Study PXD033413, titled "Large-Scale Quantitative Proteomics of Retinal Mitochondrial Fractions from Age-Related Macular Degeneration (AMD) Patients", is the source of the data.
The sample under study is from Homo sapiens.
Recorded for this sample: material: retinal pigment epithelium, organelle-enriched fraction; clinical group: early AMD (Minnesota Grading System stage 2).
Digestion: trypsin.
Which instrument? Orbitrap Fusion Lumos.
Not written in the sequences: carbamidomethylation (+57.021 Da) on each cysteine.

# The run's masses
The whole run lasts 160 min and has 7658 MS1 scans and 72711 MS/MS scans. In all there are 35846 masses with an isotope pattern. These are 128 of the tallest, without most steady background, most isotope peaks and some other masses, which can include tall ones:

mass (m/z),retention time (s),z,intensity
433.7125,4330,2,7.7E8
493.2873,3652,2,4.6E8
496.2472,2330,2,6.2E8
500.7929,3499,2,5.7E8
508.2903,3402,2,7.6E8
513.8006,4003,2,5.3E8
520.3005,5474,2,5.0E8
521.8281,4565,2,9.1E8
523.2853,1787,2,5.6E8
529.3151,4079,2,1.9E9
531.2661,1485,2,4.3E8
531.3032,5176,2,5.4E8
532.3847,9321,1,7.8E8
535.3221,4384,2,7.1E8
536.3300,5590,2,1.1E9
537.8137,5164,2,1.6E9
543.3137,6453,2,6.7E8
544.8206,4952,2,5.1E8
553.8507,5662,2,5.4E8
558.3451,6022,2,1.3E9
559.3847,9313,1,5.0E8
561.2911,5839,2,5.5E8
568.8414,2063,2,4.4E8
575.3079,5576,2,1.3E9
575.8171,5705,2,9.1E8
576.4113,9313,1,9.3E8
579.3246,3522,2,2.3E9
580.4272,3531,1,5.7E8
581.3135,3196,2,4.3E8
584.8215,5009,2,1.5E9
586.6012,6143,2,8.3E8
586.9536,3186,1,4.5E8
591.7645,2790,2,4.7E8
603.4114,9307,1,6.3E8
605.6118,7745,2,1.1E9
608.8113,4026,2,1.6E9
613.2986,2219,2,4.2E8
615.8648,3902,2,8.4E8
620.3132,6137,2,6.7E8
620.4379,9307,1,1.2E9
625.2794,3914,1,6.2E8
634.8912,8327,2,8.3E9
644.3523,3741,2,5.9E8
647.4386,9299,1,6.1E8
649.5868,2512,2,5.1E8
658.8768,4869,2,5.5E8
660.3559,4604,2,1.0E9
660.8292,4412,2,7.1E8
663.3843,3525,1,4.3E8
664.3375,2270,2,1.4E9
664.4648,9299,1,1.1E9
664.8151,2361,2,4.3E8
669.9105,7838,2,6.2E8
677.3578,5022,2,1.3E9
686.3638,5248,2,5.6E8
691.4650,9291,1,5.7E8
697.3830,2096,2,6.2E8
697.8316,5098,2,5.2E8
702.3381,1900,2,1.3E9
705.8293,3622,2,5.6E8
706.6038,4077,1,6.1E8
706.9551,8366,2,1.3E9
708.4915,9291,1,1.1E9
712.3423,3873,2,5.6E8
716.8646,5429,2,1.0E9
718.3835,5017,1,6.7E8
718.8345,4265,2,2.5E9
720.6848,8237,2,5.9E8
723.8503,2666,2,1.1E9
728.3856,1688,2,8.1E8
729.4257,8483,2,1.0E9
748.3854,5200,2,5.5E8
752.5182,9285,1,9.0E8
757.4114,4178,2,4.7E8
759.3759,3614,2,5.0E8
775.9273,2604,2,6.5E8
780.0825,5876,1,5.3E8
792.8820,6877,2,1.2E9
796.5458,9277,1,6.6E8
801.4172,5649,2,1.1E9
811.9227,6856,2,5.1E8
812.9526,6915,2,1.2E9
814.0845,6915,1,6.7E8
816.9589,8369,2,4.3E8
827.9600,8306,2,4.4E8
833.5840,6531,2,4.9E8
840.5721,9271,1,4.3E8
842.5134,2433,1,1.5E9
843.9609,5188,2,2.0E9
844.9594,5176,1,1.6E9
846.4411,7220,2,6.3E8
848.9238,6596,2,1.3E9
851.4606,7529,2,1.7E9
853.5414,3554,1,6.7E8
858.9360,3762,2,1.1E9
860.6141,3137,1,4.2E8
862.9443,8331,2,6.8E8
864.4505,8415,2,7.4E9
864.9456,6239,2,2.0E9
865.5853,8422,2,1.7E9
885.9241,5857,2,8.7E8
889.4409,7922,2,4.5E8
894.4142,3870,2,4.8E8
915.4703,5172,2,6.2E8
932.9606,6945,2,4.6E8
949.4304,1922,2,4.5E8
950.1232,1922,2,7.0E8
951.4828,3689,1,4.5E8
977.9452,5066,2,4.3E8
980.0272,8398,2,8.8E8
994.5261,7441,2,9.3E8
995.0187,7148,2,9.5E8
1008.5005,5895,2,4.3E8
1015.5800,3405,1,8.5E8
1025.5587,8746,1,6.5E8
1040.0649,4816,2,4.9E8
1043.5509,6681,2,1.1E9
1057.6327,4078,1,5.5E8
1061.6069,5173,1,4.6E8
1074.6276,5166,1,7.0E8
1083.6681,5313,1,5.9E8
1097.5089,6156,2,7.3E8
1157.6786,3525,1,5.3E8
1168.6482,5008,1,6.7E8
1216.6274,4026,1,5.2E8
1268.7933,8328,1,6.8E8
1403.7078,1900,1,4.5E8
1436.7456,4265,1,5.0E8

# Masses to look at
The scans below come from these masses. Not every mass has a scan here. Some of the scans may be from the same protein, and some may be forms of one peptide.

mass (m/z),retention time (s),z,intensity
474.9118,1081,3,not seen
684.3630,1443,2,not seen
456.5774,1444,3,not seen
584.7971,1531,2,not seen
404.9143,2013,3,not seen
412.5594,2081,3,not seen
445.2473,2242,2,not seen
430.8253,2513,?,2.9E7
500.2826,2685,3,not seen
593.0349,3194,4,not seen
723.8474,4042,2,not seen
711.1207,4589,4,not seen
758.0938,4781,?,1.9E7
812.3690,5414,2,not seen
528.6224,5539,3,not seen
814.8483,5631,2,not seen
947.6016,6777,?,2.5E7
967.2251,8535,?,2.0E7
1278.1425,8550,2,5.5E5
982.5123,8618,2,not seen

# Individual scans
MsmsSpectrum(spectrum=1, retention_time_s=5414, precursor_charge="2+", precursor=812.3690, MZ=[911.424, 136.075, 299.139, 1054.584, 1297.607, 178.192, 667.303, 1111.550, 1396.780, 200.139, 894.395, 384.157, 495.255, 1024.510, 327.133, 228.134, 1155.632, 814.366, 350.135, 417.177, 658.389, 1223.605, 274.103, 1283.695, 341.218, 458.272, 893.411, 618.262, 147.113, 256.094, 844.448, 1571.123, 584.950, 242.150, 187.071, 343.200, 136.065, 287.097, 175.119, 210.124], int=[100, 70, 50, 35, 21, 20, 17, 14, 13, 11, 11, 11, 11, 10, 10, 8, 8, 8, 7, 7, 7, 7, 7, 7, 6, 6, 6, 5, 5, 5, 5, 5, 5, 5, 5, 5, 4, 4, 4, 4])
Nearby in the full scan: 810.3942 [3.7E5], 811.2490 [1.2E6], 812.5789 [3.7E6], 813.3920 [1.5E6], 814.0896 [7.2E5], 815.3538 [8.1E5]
Labelled peaks: 147.113 = y1 +K, 495.255 = y4 +NSF, 667.303 = y6 +GD, 814.366 = y7 +F, 911.424 = y8 +P, 1024.510 = y9 +L, 1111.550 = y10 +S, 1297.607 = y12 +GE, 327.133 = b2 +YY, 384.157 = b3 +G, 893.411 = y8-18, 894.395 = y8-17, 299.139 = a2, 187.071 = GE internal, 256.094 = GES-18 internal, 274.103 = GES internal, 287.097 = GDN internal, 350.135 = YGE internal, 417.177 = PFGD internal, 136.075 = Y immonium
Interpretation: YYGESLPFGDNSFK (high, 99%)
From: Lysosomal Pro-X carboxypeptidase (PRCP, P42785)

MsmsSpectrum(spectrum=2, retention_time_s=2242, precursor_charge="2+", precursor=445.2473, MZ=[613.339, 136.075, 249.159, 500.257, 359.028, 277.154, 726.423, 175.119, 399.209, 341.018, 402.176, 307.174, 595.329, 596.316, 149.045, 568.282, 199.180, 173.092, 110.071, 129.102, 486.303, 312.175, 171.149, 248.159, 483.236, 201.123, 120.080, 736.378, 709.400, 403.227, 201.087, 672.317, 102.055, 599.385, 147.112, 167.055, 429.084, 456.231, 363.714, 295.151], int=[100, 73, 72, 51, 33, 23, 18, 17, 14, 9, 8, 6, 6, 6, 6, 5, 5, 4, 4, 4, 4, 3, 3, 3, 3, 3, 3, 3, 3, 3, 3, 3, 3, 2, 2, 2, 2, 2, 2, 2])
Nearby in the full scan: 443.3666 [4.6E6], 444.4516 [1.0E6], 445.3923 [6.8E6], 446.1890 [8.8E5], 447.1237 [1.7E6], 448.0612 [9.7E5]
Labelled peaks: 175.119 = y1 +R, 312.175 = y2 +H, 399.209 = y3 +S, 500.257 = y4 +T, 613.339 = y5 +L, 307.174 = y5^2, 726.423 = y6 +L, 363.714 = y6^2, 277.154 = b2 +YL, 295.151 = y2-17, 483.236 = y4-17, 595.329 = y5-18, 596.316 = y5-17, 709.400 = y6-17, 249.159 = a2, 110.071 = H immonium, 136.075 = Y immonium
Interpretation: YLLTSHR (high, 99%)
From: Retinol-binding protein 3 (RBP3, P10745)

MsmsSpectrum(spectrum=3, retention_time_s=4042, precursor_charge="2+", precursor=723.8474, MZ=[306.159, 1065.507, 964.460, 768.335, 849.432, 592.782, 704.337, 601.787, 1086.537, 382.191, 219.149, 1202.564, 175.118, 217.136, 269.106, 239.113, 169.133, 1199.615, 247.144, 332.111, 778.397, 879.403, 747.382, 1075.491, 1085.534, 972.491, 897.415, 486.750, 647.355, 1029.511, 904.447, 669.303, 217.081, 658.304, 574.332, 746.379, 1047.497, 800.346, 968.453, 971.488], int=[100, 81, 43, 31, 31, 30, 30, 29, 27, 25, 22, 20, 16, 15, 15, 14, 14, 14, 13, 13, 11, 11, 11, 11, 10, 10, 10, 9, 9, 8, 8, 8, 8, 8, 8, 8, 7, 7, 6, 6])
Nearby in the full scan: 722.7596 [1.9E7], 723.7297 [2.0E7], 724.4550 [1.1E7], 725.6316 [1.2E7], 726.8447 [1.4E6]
Labelled peaks: 175.118 = y1 +R, 306.159 = y2 +M, 647.355 = y5 +IID, 778.397 = y6 +M, 849.432 = y7 +A, 964.460 = y8 +D, 1065.507 = y9 +T, 1202.564 = y10 +H, 601.787 = y10^2, 382.191 = b3 +IMH, 669.303 = b6 +TDA, 800.346 = b7 +M, 1047.497 = y9-18, 592.782 = y10-18^2, 658.304 = y11-18^2, 217.136 = a2, 217.081 = TD internal, 239.113 = HT internal, 269.106 = MH internal
Interpretation: IMHTDAMIIDMR (high, 99%)
From: Retinol-binding protein 3 (RBP3, P10745)

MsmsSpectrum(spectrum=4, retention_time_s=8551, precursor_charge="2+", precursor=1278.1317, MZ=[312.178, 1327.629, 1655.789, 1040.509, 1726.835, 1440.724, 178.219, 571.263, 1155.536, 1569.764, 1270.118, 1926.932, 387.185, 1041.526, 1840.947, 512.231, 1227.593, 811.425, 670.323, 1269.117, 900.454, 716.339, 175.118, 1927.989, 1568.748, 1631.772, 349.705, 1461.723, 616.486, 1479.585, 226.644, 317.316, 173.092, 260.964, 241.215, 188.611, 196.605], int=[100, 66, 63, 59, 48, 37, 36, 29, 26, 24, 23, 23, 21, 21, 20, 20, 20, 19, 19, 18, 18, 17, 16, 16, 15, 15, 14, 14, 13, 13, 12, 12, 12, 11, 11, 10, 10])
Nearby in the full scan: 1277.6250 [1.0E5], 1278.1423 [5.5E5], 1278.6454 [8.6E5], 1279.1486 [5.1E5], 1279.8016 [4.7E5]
Labelled peaks: 175.118 = y1 +R, 312.178 = y2 +H, 571.263 = y5 +SGD, 670.323 = y6 +V, 1040.509 = y9 +LQE, 1155.536 = y10 +D, 1327.629 = y12 +TA, 1440.724 = y13 +L, 1568.748 = y14 +Q, 1655.789 = y15 +S, 1726.835 = y16 +A, 1926.932 = y18 +SL, 1227.593 = y23^2, 173.092 = b2 +TA, 387.185 = b4 +VD, 716.339 = b7 +LES, 900.454 = b9 +LA, 811.425 = b8-18, 1269.117 = precursor-18^2, 1569.764 = y14 isotope
Interpretation: TAVDLESLASQLTADLQEVSGDHR (high, 99%)
From: Retinol-binding protein 3 (RBP3, P10745)

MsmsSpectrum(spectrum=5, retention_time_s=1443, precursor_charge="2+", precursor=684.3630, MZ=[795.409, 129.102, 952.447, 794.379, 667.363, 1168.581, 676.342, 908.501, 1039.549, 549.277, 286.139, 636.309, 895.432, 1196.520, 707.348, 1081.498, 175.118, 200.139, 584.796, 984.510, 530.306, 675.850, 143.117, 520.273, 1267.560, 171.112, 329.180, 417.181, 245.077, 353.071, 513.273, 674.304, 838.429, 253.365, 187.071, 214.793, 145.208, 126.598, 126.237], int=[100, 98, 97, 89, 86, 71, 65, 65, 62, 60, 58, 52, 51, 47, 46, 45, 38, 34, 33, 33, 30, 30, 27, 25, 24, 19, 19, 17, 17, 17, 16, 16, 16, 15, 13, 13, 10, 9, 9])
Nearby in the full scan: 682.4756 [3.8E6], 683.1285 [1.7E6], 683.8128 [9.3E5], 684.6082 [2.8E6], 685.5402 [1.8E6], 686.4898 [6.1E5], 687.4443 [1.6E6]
Labelled peaks: 175.118 = y1 +R, 530.306 = y4 +NQL, 667.363 = y5 +H, 795.409 = y6 +Q, 908.501 = y7 +L, 1039.549 = y8 +M, 520.273 = y8^2, 1168.581 = y9 +E, 584.796 = y9^2, 200.139 = b2 +AK, 329.180 = b3 +E, 838.429 = b7, 513.273 = y4-17, 675.850 = precursor-17^2
Interpretation: AKEMLQHNQLR (high, 99%)
From: Retinol-binding protein 3 (RBP3, P10745)
Another precursor seems to contribute: VADEGTSASPGGYR (2+), giving 171.112 = b2, 286.139 = b3, 549.277 = y5, 636.309 = y6, 707.348 = y7, 794.379 = y8, 952.447 = y10, 1196.520 = y12

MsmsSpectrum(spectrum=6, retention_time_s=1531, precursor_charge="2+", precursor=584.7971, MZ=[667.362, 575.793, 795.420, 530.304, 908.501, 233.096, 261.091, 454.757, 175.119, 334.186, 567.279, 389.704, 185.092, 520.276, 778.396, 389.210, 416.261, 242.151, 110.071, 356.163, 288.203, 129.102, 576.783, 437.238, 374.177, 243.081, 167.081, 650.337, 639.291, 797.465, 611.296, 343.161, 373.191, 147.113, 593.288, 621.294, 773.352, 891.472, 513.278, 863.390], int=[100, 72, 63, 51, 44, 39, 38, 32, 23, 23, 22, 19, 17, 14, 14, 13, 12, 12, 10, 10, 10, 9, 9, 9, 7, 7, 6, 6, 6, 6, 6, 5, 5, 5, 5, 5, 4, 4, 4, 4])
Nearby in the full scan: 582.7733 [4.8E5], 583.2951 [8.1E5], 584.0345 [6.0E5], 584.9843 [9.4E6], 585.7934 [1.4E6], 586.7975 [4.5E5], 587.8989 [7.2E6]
Against scan 5, the neutral mass is about 199.13 Da lighter. Recurring here: that scan's y1, y4, y5, y6, y7 and y8^2. Shifted by that mass: scan 5's b7 to 639.291 (b5 here).
Labelled peaks: 175.119 = y1 +R, 288.203 = y2 +L, 416.261 = y3 +Q, 530.304 = y4 +N, 667.362 = y5 +H, 334.186 = y5^2, 795.420 = y6 +Q, 908.501 = y7 +L, 454.757 = y7^2, 520.276 = y8^2 +M, 261.091 = b2 +EM, 374.177 = b3 +L, 639.291 = b5 +QH, 513.278 = y4-17, 650.337 = y5-17, 778.396 = y6-17, 389.704 = y6-17^2, 891.472 = y7-17, 243.081 = b2-18, 356.163 = b3-18, 863.390 = b7-18, 233.096 = a2, 611.296 = a5, 575.793 = precursor-18^2, 242.151 = LQ internal, 373.191 = MLQ internal, 110.071 = H immonium
Interpretation: EMLQHNQLR (high, 99%)
From: Retinol-binding protein 3 (RBP3, P10745)

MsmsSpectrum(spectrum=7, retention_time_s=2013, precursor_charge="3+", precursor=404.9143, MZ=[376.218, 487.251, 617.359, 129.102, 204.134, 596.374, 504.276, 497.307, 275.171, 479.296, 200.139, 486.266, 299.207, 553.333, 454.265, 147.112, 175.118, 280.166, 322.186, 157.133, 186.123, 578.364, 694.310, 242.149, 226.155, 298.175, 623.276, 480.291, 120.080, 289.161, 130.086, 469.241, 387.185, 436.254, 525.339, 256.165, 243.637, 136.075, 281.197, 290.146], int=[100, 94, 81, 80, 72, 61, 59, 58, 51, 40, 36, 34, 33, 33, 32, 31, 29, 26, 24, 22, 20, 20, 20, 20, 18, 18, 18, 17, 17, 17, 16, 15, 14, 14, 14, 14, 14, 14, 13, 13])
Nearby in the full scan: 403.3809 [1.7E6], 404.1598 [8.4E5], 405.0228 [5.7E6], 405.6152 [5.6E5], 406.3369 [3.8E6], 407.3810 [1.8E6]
Labelled peaks: 147.112 = y1 +K, 204.134 = y2 +G, 275.171 = y3 +A, 376.218 = y4 +T, 504.276 = y5 +Q, 617.359 = y6 +L, 200.139 = b2 +AK, 299.207 = b3 +V, 497.307 = b5 +PT, 596.374 = b6 +V, 129.102 = y1-18, 130.086 = y1-17, 186.123 = y2-18, 486.266 = y5-18, 487.251 = y5-17, 243.637 = y5-18^2, 281.197 = b3-18, 479.296 = b5-18, 578.364 = b6-18, 242.149 = LQ internal, 280.166 = VPT-18 internal, 298.175 = VPT internal
Interpretation: AKVPTVLQTAGK (high, 99%)
From: Retinol-binding protein 3 (RBP3, P10745)

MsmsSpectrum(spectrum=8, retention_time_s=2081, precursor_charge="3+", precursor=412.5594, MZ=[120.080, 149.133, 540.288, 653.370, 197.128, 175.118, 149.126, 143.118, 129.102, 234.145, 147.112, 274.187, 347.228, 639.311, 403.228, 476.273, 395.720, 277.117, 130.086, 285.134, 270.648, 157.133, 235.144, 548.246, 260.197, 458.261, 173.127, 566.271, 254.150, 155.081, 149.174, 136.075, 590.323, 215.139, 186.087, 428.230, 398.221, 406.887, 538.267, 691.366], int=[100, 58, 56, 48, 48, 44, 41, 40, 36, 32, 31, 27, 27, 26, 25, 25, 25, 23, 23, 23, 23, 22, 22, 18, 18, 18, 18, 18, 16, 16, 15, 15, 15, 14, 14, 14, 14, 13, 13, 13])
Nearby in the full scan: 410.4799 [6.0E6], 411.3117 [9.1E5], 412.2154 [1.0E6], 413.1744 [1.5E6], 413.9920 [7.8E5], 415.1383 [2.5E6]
Labelled peaks: 175.118 = y1 +R, 274.187 = y2 +V, 403.228 = y3 +E, 540.288 = y4 +H, 270.648 = y4^2, 653.370 = y5 +I, 395.720 = y6^2 +H, 186.087 = b2 +QG, 428.230 = b4-18, 566.271 = b5-17, 406.887 = precursor-17^3, 398.221 = IFH internal, 120.080 = F immonium
Interpretation: QGIFHIHEVR (high, 99%)
From: Acyl-coenzyme A thioesterase 9, mitochondrial (ACOT9, Q9Y305)

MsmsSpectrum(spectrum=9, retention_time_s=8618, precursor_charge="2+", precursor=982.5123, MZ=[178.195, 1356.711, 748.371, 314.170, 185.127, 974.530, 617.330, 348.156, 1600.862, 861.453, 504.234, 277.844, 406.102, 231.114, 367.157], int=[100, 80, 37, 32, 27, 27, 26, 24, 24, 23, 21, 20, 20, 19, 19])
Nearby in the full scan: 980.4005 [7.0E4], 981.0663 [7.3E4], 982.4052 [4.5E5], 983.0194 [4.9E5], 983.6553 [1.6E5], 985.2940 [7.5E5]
Labelled peaks: 504.234 = y4, 617.330 = y5 +L, 748.371 = y6 +M, 861.453 = y7 +I, 974.530 = y8 +L, 1356.711 = y12, 185.127 = b2 +IA, 314.170 = b3 +E, 348.156 = AEF internal
Interpretation: IAEFFPDAVLIMLDNQK (high, 99%)
From: ER membrane protein complex subunit 9 (EMC9, Q9Y3B6)

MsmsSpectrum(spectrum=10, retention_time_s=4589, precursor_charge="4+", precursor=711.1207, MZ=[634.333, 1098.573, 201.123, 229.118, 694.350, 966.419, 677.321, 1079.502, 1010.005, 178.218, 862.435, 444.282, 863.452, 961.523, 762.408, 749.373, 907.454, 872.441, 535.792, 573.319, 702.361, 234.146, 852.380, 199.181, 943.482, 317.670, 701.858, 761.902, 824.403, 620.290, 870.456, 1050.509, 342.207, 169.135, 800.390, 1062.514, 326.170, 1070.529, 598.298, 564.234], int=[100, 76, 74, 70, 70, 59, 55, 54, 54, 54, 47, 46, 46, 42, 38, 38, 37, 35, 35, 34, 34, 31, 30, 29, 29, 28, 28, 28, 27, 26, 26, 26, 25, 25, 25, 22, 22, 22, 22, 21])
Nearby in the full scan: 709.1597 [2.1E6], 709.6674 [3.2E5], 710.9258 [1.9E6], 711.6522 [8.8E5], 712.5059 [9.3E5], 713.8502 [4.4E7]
Labelled peaks: 234.146 = y2 +SK, 444.282 = y4 +PL, 573.319 = y5 +E, 872.441 = y15^2, 961.523 = b9, 1098.573 = b10 +H, 761.902 = b14^2, 1010.005 = b18^2, 863.452 = y15-18^2, 870.456 = b16-17^2, 943.482 = b17-18^2, 199.181 = a2, 326.170 = PVE internal, 762.408 = b14^2 isotope
Interpretation: LLGHREPSAHPVEVFSFDLHEPLSK (fairly high, 90%)
From: Endosomal/lysosomal proton channel TMEM175 (TMEM175, Q9BSA9)

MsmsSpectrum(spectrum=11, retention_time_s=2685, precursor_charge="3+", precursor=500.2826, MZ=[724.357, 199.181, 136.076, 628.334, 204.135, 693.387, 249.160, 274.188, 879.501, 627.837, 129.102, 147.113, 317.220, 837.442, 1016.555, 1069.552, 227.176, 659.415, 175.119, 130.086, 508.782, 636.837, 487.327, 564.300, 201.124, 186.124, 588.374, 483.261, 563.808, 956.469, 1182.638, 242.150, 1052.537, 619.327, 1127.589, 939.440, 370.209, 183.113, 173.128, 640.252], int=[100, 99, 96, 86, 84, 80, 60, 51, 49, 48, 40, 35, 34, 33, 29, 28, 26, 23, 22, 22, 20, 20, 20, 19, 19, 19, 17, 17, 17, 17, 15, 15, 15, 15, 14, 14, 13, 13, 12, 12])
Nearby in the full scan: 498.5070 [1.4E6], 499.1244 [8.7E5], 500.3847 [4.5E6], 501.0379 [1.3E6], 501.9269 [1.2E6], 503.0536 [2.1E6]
Labelled peaks: 147.113 = y1 +K, 204.135 = y2 +G, 317.220 = y3 +I, 487.327 = y5 +GL, 588.374 = y6 +T, 659.415 = y7 +A, 879.501 = y9 +GY, 1016.555 = y10 +H, 508.782 = y10^2, 636.837 = y12^2 +QQ, 693.387 = y13^2 +L, 227.176 = b2 +IL, 1069.552 = b10, 1182.638 = b11 +L, 129.102 = y1-18, 130.086 = y1-17, 186.124 = y2-18, 1127.589 = y11-17, 563.808 = y11-18^2, 564.300 = y11-17^2, 627.837 = y12-18^2, 628.334 = y12-17^2, 199.181 = a2, 242.150 = LQ internal, 370.209 = LQQ internal, 136.076 = Y immonium
Interpretation: ILQQHGYATGLIGK (high, 99%)
From: Arylsulfatase D (ARSD, P51689)

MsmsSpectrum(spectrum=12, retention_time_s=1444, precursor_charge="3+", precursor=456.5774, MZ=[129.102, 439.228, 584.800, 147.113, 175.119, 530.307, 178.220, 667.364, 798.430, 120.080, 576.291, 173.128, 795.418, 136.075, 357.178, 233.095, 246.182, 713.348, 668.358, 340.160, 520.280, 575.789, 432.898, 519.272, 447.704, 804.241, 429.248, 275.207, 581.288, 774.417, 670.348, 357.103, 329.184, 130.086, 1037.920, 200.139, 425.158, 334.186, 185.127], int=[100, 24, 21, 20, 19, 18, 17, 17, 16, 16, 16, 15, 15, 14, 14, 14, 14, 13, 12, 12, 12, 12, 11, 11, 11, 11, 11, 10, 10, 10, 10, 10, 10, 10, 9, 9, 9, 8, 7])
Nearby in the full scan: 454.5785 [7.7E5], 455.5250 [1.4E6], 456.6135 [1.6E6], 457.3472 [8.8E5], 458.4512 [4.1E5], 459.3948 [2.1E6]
Same neutral mass as scan 5, in a different charge state and at about the same time. The peaks in common include scan 5's b2, b3, y1, y4, y5, y6, y8^2 and y9^2.
Labelled peaks: 175.119 = y1 +R, 530.307 = y4 +NQL, 667.364 = y5 +H, 334.186 = y5^2, 795.418 = y6 +Q, 520.280 = y8^2 +ML, 584.800 = y9^2 +E, 432.898 = y10^3 +K, 200.139 = b2 +AK, 329.184 = b3 +E, 575.789 = y9-18^2, 576.291 = y9-17^2
Interpretation: AKEMLQHNQLR (high, 99%)
From: Retinol-binding protein 3 (RBP3, P10745)

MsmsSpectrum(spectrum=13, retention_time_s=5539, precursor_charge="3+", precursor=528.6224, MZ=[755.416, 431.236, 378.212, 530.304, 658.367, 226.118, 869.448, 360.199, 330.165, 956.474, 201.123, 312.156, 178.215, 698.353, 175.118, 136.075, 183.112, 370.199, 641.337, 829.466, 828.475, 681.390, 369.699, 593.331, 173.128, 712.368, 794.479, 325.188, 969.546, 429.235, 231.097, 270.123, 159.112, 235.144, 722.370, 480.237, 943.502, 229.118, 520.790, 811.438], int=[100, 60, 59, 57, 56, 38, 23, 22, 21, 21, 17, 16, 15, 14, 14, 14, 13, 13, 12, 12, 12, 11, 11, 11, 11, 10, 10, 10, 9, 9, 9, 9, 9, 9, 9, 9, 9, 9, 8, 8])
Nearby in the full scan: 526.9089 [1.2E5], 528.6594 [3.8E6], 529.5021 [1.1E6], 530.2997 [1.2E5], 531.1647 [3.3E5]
Labelled peaks: 175.118 = y1 +R, 360.199 = y3 +GQ, 431.236 = y4 +A, 530.304 = y5 +V, 658.367 = y6 +Q, 755.416 = y7 +P, 378.212 = y7^2, 969.546 = y9 +TL, 201.123 = b2 +VT, 330.165 = b3 +E, 429.235 = b4 +V, 641.337 = y6-17, 369.699 = y7-17^2, 183.112 = b2-18, 312.156 = b3-18, 698.353 = b6-18, 811.438 = b7-18, 173.128 = a2, 226.118 = PQ internal, 229.118 = EV internal, 231.097 = TE internal, 325.188 = PQV internal
Interpretation: VTEVWTLPQVAGQR (high, 99%)
From: Retinol-binding protein 3 (RBP3, P10745)

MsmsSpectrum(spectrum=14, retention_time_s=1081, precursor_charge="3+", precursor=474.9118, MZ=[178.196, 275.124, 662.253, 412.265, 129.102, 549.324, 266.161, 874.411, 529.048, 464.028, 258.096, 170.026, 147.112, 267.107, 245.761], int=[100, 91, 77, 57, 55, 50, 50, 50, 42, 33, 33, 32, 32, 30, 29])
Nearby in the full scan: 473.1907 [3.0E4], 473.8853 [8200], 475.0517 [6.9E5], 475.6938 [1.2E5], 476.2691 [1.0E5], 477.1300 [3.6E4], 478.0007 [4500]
Labelled peaks: 147.112 = y1 +K, 412.265 = y3 +HK, 549.324 = y4 +H, 275.124 = b2 +HH, 267.107 = b4^2 +EE, 662.253 = b5 +E, 874.411 = b7 +IV, 129.102 = y1-18, 266.161 = HK internal
Interpretation: HHEEEIVHHKK (high, 99%)
From: ATPase inhibitor, mitochondrial (ATP5IF1, Q9UII2)

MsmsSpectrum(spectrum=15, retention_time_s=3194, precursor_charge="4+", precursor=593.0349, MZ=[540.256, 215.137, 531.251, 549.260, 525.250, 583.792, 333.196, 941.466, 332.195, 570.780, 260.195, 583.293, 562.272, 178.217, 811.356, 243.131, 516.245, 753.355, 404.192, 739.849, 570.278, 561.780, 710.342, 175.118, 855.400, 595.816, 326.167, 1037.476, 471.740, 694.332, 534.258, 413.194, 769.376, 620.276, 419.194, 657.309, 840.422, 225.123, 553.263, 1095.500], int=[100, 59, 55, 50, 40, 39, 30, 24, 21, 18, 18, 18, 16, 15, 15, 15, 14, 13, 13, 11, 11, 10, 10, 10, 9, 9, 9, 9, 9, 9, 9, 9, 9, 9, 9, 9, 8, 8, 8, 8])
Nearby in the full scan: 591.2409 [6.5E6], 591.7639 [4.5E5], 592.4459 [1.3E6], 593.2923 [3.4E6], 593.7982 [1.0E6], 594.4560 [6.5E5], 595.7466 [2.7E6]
Labelled peaks: 175.118 = y1 +R, 1095.500 = y9, 739.849 = y13^2, 620.276 = b7
Interpretation: HPGDAAATLGPSAQDMVAVHMHR (low, 60%)
From: Growth/differentiation factor 10 (GDF10, P55107), if the peptide is right

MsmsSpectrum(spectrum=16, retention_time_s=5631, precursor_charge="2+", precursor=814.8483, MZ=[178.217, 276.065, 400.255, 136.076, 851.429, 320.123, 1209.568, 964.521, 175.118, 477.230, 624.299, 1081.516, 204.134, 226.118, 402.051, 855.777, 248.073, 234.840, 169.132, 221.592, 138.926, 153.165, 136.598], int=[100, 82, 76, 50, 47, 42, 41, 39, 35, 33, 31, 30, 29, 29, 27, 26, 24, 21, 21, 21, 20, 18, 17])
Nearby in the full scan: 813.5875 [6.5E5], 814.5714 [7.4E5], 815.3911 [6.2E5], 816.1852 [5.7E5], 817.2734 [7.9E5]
Labelled peaks: 477.230 = y4, 624.299 = y5 +F, 851.429 = y7 +NL, 276.065 = b2 +DC, 248.073 = a2
Interpretation: DCMEEINLFSENK (fairly high, 90%)
From: Nesprin-2 (SYNE2, Q8WXH0)

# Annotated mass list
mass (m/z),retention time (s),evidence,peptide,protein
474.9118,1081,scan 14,HHEEEIVHHKK,ATP5IF1
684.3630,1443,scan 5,AKEMLQHNQLR,RBP3
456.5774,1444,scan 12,AKEMLQHNQLR,RBP3
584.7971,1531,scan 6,EMLQHNQLR,RBP3
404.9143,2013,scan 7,AKVPTVLQTAGK,RBP3
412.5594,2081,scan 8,QGIFHIHEVR,ACOT9
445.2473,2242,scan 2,YLLTSHR,RBP3
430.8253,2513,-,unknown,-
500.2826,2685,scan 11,ILQQHGYATGLIGK,ARSD
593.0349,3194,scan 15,HPGDAAATLGPSAQDMVAVHMHR (uncertain),"GDF10, if the peptide is right"
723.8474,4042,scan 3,IMHTDAMIIDMR,RBP3
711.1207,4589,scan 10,LLGHREPSAHPVEVFSFDLHEPLSK,TMEM175
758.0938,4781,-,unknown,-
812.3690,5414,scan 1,YYGESLPFGDNSFK,PRCP
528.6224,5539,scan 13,VTEVWTLPQVAGQR,RBP3
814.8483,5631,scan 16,DCMEEINLFSENK,SYNE2
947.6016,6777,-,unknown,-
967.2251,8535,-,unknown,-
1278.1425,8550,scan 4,TAVDLESLASQLTADLQEVSGDHR,RBP3
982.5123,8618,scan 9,IAEFFPDAVLIMLDNQK,EMC9

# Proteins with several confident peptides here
- Scans 2, 3, 4, 5, 6, 7, 12 and 13: 7 peptides of Retinol-binding protein 3 (RBP3, P10745). These scans cover residues 538-544, 675-698, 820-833, 935-946, 1071-1082 and 1226-1236 of its 1247 residues.